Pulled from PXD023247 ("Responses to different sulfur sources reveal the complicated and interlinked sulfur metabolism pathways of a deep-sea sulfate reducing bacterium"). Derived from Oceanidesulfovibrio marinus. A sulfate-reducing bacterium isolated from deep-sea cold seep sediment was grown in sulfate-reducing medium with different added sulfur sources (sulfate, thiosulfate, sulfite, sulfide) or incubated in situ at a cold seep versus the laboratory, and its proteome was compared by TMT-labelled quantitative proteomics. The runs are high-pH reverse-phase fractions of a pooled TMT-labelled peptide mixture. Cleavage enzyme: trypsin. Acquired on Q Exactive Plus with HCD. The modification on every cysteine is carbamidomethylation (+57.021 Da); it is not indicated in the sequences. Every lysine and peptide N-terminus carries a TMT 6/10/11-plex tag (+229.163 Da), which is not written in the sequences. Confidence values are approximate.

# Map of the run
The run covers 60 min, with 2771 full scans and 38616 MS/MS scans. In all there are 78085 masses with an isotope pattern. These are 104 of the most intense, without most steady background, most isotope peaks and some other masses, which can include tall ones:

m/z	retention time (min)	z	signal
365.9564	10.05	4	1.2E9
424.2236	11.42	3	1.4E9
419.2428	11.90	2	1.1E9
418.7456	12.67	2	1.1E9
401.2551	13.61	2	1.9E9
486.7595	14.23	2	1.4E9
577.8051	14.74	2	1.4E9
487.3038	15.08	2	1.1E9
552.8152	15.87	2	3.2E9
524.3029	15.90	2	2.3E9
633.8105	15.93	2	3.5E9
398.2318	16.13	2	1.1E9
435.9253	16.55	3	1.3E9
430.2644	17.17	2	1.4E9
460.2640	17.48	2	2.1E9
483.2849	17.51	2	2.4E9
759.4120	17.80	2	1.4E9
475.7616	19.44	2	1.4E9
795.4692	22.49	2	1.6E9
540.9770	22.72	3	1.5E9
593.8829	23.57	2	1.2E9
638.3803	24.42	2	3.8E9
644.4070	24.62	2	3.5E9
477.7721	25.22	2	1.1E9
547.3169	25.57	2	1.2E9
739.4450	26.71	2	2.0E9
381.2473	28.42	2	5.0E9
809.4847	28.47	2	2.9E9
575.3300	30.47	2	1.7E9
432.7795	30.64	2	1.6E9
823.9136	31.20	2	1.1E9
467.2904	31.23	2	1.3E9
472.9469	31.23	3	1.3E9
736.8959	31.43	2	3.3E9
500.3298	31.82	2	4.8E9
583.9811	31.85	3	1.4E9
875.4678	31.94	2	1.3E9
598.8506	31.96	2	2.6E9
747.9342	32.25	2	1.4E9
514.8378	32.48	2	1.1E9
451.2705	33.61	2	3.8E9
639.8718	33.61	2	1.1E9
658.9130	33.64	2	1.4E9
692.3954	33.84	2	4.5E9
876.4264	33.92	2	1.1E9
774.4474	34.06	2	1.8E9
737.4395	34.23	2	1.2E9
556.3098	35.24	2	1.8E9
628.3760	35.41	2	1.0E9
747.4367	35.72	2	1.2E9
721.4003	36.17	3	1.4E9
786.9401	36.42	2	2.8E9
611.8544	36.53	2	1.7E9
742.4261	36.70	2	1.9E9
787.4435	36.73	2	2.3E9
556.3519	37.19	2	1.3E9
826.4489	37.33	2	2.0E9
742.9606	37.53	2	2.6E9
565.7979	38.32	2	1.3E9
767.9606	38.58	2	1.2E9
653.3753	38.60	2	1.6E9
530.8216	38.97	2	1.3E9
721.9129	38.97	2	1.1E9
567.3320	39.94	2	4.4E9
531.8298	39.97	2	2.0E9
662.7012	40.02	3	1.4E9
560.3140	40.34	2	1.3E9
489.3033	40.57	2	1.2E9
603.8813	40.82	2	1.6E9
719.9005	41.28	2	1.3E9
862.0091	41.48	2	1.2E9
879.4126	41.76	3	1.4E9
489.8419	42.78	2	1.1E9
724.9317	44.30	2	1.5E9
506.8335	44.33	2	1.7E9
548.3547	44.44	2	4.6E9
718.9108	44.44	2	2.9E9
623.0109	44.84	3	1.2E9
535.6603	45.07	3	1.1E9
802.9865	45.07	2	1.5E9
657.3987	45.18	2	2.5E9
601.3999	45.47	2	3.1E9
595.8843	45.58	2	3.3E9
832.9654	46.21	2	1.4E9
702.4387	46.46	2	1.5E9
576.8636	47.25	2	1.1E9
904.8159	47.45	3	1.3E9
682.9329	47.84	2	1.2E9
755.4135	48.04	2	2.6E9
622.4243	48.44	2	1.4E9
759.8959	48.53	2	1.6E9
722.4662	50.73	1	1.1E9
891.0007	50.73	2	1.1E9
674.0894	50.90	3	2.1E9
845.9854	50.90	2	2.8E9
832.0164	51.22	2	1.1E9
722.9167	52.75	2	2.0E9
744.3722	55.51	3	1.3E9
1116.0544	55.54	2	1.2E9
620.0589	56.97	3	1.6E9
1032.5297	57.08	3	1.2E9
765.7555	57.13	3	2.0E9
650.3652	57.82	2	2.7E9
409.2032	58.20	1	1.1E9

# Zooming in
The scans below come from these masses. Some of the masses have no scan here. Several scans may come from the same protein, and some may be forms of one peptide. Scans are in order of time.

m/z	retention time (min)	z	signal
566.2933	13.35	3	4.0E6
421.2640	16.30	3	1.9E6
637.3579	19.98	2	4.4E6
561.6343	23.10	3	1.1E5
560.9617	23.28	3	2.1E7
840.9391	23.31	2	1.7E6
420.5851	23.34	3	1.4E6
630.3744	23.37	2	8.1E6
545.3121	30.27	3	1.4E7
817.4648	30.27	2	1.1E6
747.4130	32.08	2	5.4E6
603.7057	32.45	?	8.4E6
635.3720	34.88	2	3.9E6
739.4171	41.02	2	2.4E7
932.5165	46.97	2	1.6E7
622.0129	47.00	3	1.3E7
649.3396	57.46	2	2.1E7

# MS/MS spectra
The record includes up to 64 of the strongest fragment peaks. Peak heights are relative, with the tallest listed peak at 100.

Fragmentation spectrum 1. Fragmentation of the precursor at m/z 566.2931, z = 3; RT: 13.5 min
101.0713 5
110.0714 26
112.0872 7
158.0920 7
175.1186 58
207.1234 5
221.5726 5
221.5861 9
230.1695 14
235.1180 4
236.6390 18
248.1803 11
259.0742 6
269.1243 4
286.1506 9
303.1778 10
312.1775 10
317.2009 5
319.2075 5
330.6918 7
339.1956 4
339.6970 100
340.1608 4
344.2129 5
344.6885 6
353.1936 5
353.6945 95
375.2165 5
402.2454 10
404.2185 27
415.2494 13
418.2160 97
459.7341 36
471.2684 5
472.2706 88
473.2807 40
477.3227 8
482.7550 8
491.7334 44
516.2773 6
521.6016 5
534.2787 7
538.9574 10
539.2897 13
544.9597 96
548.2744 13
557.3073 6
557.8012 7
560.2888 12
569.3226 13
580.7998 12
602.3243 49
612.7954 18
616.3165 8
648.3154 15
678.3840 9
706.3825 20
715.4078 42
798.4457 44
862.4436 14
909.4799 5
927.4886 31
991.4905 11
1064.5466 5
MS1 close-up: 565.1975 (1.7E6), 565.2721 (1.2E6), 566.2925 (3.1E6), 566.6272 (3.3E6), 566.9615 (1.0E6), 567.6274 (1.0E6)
Proposed peptides:
- NAGPHEM[+15.9949]LEAVQR | near certain, 99%
Assignments: imm. Q at 101.07, imm. H at 110.07, imm. R-NH3 at 112.09, y1-NH3 at 158.09, y1 at 175.12, internal PH-CO at 207.12, cleaved tag at 230.17, internal PH at 235.12, y2-NH3 at 286.15, y2 at 303.18, b1 at 344.21, b5-H2O^2 at 344.69, b5^2 at 353.69, y3 at 402.25, b2 at 415.25, b6^2 at 418.22, b3 at 472.27, y4 at 473.28, b7^2 at 491.73, precursor-CH4SO^3 at 544.96, b8^2 at 548.27, precursor-H2O^3 at 560.29, b4 at 569.32, y5 at 602.32, b9^2 at 612.80, b10^2 at 648.32, a5 at 678.38, b5 at 706.38, y6 at 715.41, y7-CH4SO at 798.45, y7 at 862.44, y8-CH4SO at 927.49, y8 at 991.49, y9-CH4SO at 1064.55

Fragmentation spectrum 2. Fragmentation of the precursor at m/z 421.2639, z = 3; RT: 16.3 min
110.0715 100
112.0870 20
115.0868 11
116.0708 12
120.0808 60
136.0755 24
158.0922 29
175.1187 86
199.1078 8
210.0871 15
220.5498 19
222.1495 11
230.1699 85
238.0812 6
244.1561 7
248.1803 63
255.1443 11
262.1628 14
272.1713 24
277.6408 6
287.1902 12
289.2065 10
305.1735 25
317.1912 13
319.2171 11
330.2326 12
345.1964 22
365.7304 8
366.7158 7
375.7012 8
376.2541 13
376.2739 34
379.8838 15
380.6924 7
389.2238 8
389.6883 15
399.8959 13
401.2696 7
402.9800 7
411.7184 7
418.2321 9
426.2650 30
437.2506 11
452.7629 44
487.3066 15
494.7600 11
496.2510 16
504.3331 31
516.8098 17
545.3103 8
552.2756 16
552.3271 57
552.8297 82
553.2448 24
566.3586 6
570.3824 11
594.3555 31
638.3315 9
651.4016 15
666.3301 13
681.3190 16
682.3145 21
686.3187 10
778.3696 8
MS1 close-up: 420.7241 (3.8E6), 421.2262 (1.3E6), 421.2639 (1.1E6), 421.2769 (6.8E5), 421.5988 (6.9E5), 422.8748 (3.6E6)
Proposed peptides:
- GRPAFQK | near certain, 99%
Assignments: imm. R-NH3 at 112.09, imm. F at 120.08, b2^2 at 222.15, cleaved tag at 230.17, y2-NH3^2 at 244.16, b3-NH3^2 at 262.16, b1 at 287.19, y1 at 376.27, b2-NH3 at 426.27, y2-NH3 at 487.31, y2 at 504.33, b4-NH3 at 594.36, y3 at 651.40

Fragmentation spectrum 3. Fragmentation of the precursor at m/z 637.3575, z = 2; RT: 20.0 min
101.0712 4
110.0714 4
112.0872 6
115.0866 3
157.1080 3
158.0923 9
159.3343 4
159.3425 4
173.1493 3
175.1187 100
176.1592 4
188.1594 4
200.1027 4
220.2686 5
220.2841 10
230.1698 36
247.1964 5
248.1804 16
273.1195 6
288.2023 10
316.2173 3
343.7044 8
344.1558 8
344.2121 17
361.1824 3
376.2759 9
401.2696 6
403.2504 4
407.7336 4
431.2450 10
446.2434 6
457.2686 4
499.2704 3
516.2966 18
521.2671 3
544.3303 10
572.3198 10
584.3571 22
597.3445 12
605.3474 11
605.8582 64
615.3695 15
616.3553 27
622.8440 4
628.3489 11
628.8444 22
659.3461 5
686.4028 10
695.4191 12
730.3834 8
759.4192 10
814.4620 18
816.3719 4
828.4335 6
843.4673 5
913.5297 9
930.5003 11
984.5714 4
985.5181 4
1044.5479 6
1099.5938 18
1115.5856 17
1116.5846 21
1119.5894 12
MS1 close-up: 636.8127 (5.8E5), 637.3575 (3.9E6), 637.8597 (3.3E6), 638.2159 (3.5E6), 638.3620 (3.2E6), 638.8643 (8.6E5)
Proposed peptides:
- NSLAAQVADR | near certain, 99%
Assignments: imm. Q at 101.07, imm. R-NH3 at 112.09, y1-H2O at 157.11, y1-NH3 at 158.09, y1 at 175.12, internal AQ at 200.10, cleaved tag at 230.17, y2-NH3 at 273.12, a1 at 316.22, y3-NH3 at 344.16, b1 at 344.21, y3 at 361.18, a2 at 403.25, b2 at 431.25, b3 at 544.33, b4 at 615.37, precursor-H2O^2 at 628.35, precursor-NH3^2 at 628.84, y6 at 659.35, b5 at 686.40, y7 at 730.38, b6 at 814.46, y8 at 843.47, b7 at 913.53, y9 at 930.50, b8 at 984.57, b9 at 1099.59

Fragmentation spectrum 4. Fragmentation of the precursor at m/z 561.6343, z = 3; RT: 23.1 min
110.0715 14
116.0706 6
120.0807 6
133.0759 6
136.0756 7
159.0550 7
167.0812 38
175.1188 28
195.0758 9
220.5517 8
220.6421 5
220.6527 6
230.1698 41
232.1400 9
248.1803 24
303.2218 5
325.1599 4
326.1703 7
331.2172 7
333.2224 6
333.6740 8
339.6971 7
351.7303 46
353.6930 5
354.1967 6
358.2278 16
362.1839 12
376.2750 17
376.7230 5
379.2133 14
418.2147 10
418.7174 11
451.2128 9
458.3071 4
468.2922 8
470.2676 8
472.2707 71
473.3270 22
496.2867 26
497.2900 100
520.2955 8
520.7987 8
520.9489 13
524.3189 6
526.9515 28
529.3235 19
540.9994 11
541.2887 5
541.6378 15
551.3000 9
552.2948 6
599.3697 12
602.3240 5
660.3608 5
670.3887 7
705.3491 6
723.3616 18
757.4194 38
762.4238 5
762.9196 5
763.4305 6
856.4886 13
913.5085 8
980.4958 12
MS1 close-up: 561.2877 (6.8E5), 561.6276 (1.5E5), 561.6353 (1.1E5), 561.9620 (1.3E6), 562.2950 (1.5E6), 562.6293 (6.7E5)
Proposed peptides: unassigned

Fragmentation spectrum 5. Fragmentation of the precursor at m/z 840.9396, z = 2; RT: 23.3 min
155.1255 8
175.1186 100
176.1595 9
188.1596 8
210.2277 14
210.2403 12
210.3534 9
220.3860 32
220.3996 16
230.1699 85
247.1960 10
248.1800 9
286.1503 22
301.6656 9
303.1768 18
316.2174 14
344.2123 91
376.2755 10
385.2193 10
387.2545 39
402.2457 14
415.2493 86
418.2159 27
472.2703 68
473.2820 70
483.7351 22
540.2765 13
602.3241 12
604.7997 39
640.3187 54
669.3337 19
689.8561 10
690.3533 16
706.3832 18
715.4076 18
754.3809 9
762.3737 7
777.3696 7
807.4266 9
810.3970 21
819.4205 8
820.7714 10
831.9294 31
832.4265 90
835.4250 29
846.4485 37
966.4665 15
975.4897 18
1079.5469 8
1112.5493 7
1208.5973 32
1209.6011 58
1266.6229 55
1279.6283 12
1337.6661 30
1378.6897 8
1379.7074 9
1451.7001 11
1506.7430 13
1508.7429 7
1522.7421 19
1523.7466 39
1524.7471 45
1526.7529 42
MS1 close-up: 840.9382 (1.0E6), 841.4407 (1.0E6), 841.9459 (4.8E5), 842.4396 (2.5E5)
Compared with scan 1, this peptide measures about 15.99 Da lighter. Shared peaks include scan 1's b5, b6^2, y1, y2, y3, y4, y5 and y6. Moved by the same mass, divided by the ion's charge: scan 1's b7^2 to 483.74, b8^2 to 540.28, b9^2 to 604.80, b10^2 to 640.32, y7 to 846.45.
Proposed peptides:
- NAGPHEMLEAVQR | near certain, 99%
Assignments: y1 at 175.12, cleaved tag at 230.17, y2-NH3 at 286.15, y2 at 303.18, a1 at 316.22, b1 at 344.21, y3-NH3 at 385.22, a2 at 387.25, y3 at 402.25, b2 at 415.25, b6^2 at 418.22, b3 at 472.27, y4 at 473.28, b7^2 at 483.74, b8^2 at 540.28, y5 at 602.32, b9^2 at 604.80, b10^2 at 640.32, y12^2 at 669.33, b11^2 at 689.86, b5 at 706.38, y6 at 715.41, a6 at 807.43, precursor-H2O^2 at 831.93, precursor-NH3^2 at 832.43, b6 at 835.43, y7 at 846.45, b7 at 966.47, y8 at 975.49, b8 at 1079.55, y9 at 1112.55, b9 at 1208.60, y10 at 1209.60, y11 at 1266.62, b10 at 1279.63, y12 at 1337.67, b11 at 1378.69, b12 at 1506.74

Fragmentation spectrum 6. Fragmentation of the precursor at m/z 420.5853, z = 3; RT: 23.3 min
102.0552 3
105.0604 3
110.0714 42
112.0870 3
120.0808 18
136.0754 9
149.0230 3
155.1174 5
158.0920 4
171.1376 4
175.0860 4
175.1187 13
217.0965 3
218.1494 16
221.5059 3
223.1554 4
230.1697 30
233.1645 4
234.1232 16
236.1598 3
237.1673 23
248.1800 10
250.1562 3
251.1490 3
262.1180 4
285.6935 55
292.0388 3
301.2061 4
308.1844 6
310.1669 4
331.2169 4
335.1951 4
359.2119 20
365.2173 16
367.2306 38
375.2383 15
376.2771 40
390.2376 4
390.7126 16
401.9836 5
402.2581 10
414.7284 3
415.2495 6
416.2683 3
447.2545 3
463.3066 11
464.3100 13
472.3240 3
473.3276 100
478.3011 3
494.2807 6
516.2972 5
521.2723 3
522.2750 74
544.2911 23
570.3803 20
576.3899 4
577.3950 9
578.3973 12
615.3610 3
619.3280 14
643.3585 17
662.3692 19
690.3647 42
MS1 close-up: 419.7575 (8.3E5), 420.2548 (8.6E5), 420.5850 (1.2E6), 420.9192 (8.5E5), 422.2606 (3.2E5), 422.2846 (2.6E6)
Proposed peptides:
- EYPAPPK | near certain, 98%
Assignments: imm. E at 102.06, imm. Y at 136.08, cleaved tag at 230.17, y2^2 at 237.17, y3^2 at 285.69, a1 at 331.22, b1 at 359.21, y1 at 376.28, y2 at 473.33, a2 at 494.28, b2 at 522.28, y3 at 570.38, b3 at 619.33, a4 at 662.37, b4 at 690.36

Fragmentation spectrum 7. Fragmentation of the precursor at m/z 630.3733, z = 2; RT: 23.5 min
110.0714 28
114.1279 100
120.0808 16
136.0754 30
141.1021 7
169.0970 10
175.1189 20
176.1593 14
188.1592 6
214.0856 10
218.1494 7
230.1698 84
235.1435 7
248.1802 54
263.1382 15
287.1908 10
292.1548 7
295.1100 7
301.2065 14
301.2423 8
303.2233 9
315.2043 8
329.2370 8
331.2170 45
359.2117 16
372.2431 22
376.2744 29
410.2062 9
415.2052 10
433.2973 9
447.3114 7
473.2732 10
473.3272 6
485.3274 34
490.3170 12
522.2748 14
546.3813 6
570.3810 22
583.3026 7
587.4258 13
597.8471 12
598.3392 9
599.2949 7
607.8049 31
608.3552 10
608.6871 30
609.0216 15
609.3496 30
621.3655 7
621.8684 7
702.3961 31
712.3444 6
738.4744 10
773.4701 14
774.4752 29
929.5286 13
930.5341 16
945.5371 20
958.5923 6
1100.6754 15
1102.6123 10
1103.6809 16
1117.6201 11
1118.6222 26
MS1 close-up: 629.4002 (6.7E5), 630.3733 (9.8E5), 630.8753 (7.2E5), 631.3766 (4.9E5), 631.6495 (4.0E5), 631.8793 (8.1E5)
The same neutral mass as scan 6, in a different charge state and at about the same time. Recurring here: scan 6's b1, b2, y1, y2 and y3.
Proposed peptides:
- EYPAPPK | near certain, 99%
Assignments: imm. Y at 136.08, cleaved tag at 230.17, a1 at 331.22, b1 at 359.21, y1 at 376.27, y2 at 473.33, b2 at 522.27, y3 at 570.38, precursor-H2O^2 at 621.37, precursor-H2O^2 iso1 at 621.87, y5 at 738.47

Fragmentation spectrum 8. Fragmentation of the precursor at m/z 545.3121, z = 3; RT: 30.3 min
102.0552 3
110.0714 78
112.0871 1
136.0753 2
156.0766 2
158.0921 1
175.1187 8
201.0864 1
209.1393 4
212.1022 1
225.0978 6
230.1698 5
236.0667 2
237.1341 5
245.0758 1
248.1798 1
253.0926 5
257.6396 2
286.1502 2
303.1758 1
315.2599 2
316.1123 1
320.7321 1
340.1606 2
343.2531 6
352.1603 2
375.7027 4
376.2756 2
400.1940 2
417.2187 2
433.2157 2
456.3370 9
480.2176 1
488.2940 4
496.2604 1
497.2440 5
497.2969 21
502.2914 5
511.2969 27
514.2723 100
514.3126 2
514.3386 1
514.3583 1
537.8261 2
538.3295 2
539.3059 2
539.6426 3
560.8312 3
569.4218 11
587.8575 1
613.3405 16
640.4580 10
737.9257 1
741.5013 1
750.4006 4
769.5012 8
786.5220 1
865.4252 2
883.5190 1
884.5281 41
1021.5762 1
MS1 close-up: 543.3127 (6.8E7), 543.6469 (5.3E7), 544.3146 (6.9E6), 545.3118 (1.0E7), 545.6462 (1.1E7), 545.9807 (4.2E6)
Proposed peptides:
- ILLAEDHVPNQR | near certain, 99%
Assignments: imm. E at 102.06, imm. H at 110.07, imm. R-NH3 at 112.09, y1-NH3 at 158.09, y1 at 175.12, internal AE at 201.09, internal HV-CO at 209.14, internal PN at 212.10, internal DH-CO at 225.10, cleaved tag at 230.17, internal HV at 237.13, internal ED at 245.08, internal DH at 253.09, y4^2 at 257.64, y2-NH3 at 286.15, y2 at 303.18, a1 at 315.26, internal AED at 316.11, internal PNQ at 340.16, b1 at 343.25, internal DHV at 352.16, y6^2 at 375.70, y3-NH3 at 400.19, y3 at 417.22, y7^2 at 433.22, b2 at 456.34, y4-H2O at 496.26, y4-NH3 at 497.24, b7-H2O^2 at 502.29, b7^2 at 511.30, y4 at 514.27, precursor-H2O^3 at 539.31, precursor-H2O^3 iso1 at 539.64, b8^2 at 560.83, b3 at 569.42, y5 at 613.34, b4 at 640.46, a5 at 741.50, y6 at 750.40, b5 at 769.50, y7 at 865.43, b6 at 884.53, b7 at 1021.58

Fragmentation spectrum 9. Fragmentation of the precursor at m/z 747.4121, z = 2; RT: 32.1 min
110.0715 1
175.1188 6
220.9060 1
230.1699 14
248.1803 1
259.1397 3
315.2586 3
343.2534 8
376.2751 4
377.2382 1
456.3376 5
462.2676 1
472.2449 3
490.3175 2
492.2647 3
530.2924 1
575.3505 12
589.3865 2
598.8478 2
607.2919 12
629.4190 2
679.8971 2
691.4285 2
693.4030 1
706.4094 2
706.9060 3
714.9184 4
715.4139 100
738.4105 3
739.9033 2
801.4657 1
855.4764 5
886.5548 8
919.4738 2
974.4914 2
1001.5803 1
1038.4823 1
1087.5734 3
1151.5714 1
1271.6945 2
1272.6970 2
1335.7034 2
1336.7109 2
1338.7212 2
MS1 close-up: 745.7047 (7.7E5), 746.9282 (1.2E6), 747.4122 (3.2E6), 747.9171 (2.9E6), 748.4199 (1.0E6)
Proposed peptides:
- LISNM[+15.9949]DISVTR | near certain, 99%
Assignments: y1 at 175.12, cleaved tag at 230.17, y2-NH3 at 259.14, a1 at 315.26, b1 at 343.25, b2 at 456.34, y4 at 462.27, y5 at 575.35, precursor-CH4SO^2 at 715.41, precursor-H2O^2 at 738.41, b6-CH4SO at 855.48, b6 at 919.47, y9-CH4SO at 974.49, y9 at 1038.48, y10-CH4SO at 1087.57, y10 at 1151.57

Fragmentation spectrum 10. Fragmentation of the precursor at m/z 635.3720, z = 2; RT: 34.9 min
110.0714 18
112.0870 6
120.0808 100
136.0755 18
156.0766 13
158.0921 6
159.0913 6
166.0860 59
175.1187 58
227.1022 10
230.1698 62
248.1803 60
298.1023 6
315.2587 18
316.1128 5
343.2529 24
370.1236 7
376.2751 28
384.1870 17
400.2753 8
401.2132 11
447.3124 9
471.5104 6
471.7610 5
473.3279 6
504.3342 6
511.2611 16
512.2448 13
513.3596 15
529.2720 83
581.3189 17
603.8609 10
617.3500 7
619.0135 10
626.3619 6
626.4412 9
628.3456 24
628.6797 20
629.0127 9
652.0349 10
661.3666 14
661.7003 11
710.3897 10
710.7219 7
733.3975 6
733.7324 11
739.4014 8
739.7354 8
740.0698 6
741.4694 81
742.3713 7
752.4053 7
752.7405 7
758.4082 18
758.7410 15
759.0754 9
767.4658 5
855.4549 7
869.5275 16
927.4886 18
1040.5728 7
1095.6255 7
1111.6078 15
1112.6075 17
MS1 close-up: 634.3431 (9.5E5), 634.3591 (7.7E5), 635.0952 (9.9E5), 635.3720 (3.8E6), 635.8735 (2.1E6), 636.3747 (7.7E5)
Proposed peptides:
- IGLLDQPER | near certain, 99%
Assignments: imm. R-NH3 at 112.09, y1-NH3 at 158.09, y1 at 175.12, cleaved tag at 230.17, a1 at 315.26, b1 at 343.25, y3-NH3 at 384.19, b2 at 400.28, y3 at 401.21, y4-H2O at 511.26, y4-NH3 at 512.24, b3 at 513.36, y4 at 529.27, precursor-H2O^2 at 626.36, b4 at 626.44, b5 at 741.47, b6 at 869.53, y8 at 927.49, b8 at 1095.63

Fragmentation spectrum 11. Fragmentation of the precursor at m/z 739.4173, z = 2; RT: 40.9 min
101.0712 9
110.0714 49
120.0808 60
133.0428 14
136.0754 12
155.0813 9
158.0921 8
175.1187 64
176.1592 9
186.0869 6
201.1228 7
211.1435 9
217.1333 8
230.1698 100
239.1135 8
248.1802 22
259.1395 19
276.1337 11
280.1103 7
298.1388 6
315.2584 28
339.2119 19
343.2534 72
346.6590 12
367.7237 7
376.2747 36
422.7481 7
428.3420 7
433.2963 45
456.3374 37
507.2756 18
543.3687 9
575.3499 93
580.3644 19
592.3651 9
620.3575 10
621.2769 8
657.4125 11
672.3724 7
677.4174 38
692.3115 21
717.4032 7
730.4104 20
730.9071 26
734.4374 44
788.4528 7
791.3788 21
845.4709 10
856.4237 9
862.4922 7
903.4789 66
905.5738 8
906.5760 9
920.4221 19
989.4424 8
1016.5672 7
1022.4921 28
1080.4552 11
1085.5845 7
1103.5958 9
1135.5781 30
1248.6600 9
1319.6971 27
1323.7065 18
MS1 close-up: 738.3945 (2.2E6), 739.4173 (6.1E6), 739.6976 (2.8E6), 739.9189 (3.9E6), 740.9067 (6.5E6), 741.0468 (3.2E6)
Compared with scan 9, the neutral mass is about 15.99 Da lighter. The peaks in common include scan 9's b1, b2, y1 and y5. Shifted by that mass: scan 9's b6 to 903.48, y9 to 1022.49, y10 to 1135.58.
Proposed peptides:
- LISNMDISVTR | near certain, 99%
Assignments: y1-NH3 at 158.09, y1 at 175.12, internal IS at 201.12, cleaved tag at 230.17, y2-NH3 at 259.14, a1 at 315.26, b1 at 343.25, a2 at 428.34, b2 at 456.34, b3 at 543.37, y5 at 575.35, b4 at 657.41, y6-H2O at 672.37, precursor-H2O^2 at 730.41, precursor-NH3^2 at 730.91, b5 at 788.45, b6 at 903.48, b7 at 1016.57, y9 at 1022.49, b8-H2O at 1085.58, b8 at 1103.60, y10 at 1135.58
Further peaks fit a co-eluting peptide: DM[+15.9949]EAVECFQQGPFGK, charge 3, m/z 739.70; its peaks: y1 at 376.27, y2 at 433.30, y3 at 580.36, b3 at 621.28, y4 at 677.42, b4 at 692.31, y5 at 734.44, b5 at 791.38, y6 at 862.49, b6 at 920.42, b7 at 1080.46

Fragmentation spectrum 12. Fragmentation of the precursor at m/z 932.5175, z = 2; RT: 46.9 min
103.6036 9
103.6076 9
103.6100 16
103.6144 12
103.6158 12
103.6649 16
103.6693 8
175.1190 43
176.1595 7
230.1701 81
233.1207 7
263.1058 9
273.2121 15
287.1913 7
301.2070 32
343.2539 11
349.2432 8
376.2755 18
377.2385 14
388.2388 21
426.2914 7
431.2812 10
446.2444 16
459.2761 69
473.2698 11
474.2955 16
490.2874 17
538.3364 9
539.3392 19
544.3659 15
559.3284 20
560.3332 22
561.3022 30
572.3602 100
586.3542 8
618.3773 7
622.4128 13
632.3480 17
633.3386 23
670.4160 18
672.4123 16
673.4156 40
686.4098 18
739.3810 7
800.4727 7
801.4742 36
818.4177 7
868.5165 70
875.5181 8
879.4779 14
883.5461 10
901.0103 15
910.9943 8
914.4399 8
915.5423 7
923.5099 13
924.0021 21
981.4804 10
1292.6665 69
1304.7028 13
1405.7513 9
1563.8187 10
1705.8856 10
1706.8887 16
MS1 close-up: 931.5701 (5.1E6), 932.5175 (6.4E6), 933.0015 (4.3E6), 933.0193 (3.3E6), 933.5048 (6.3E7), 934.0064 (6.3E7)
Proposed peptides:
- ASALPTIYGENMVLR | near certain, 99%
Assignments: y1 at 175.12, cleaved tag at 230.17, a1 at 273.21, b1 at 301.21, b2 at 388.24, a3 at 431.28, b3 at 459.28, a4 at 544.37, b4 at 572.36, y5 at 632.35, y7 at 818.42, b7 at 883.55, precursor-H2O^2 at 923.51, precursor-NH3^2 at 924.00, y8 at 981.48, y11 at 1292.67, y12 at 1405.75, y14 at 1563.82

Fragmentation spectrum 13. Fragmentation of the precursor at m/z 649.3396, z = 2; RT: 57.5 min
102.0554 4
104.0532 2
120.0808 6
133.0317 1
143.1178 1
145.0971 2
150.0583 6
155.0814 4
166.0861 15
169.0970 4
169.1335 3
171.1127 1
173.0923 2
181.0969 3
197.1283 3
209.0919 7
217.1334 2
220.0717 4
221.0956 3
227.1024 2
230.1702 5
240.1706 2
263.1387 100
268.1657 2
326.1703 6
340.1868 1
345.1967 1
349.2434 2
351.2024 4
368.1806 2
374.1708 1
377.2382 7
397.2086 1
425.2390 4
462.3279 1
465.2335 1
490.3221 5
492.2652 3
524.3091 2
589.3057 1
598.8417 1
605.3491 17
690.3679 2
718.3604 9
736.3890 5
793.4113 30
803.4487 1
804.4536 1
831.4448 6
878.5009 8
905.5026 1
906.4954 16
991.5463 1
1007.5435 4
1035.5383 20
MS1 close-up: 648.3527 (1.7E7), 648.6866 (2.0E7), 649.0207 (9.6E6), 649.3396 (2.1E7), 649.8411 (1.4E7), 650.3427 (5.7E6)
Proposed peptides:
- FIDMGIEPF | near certain, 99%
Assignments: imm. E at 102.06, imm. M at 104.05, imm. F at 120.08, internal GI-CO at 143.12, y1 at 166.09, internal GI at 171.11, internal EP-H2O at 209.09, internal EP at 227.10, cleaved tag at 230.17, y2 at 263.14, internal IEP at 340.19, a1 at 349.24, y3-H2O at 374.17, b1 at 377.24, internal GIEP at 397.21, a2 at 462.33, b2 at 490.32, b3 at 605.35, b4 at 736.39, b5 at 793.41, a6 at 878.50, b6 at 906.50, a7 at 1007.54, b7 at 1035.54

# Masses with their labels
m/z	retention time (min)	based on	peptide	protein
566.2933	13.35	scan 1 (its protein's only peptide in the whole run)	NAGPHEM[+15.9949]LEAVQR	DNA-binding response regulator (A0A6P1ZFU8) (rests on one peptide)
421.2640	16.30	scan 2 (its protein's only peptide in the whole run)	GRPAFQK	ABC transporter ATP-binding protein (A0ABX6NJ93) (rests on one peptide)
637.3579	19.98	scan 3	NSLAAQVADR	histidine kinase (A0ABX6NCD1)
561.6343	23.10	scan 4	unknown	-
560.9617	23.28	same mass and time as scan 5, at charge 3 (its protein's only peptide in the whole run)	NAGPHEMLEAVQR	DNA-binding response regulator (A0A6P1ZFU8) (rests on one peptide)
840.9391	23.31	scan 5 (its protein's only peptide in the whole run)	NAGPHEMLEAVQR	DNA-binding response regulator (A0A6P1ZFU8) (rests on one peptide)
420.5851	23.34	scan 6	EYPAPPK	General secretion pathway protein GspE (A0A6P1ZLK9)
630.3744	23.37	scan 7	EYPAPPK	General secretion pathway protein GspE (A0A6P1ZLK9)
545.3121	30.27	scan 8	ILLAEDHVPNQR	histidine kinase (A0ABX6NCD1)
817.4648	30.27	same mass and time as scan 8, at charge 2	ILLAEDHVPNQR	histidine kinase (A0ABX6NCD1)
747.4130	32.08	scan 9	LISNM[+15.9949]DISVTR	General secretion pathway protein GspE (A0A6P1ZLK9)
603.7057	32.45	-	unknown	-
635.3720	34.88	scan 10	IGLLDQPER	histidine kinase (A0ABX6NCD1)
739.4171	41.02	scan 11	LISNMDISVTR	General secretion pathway protein GspE (A0A6P1ZLK9)
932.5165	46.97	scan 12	ASALPTIYGENMVLR	General secretion pathway protein GspE (A0A6P1ZLK9)
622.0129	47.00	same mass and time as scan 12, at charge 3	ASALPTIYGENMVLR	General secretion pathway protein GspE (A0A6P1ZLK9)
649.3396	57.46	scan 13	FIDMGIEPF	General secretion pathway protein GspE (A0A6P1ZLK9)

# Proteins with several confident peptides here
- Scans 3, 8 and 10: 3 peptides of histidine kinase (E8L03_02705, A0ABX6NCD1). These scans cover residues 146-154, 189-198 and 631-642 of its 861 residues.
- Scans 6, 7, 9, 11, 12 and 13: 4 peptides of General secretion pathway protein GspE (DQK91_01705, A0A6P1ZLK9). These scans cover residues 216-222, 234-244, 264-278 and 423-431 of its 555 residues.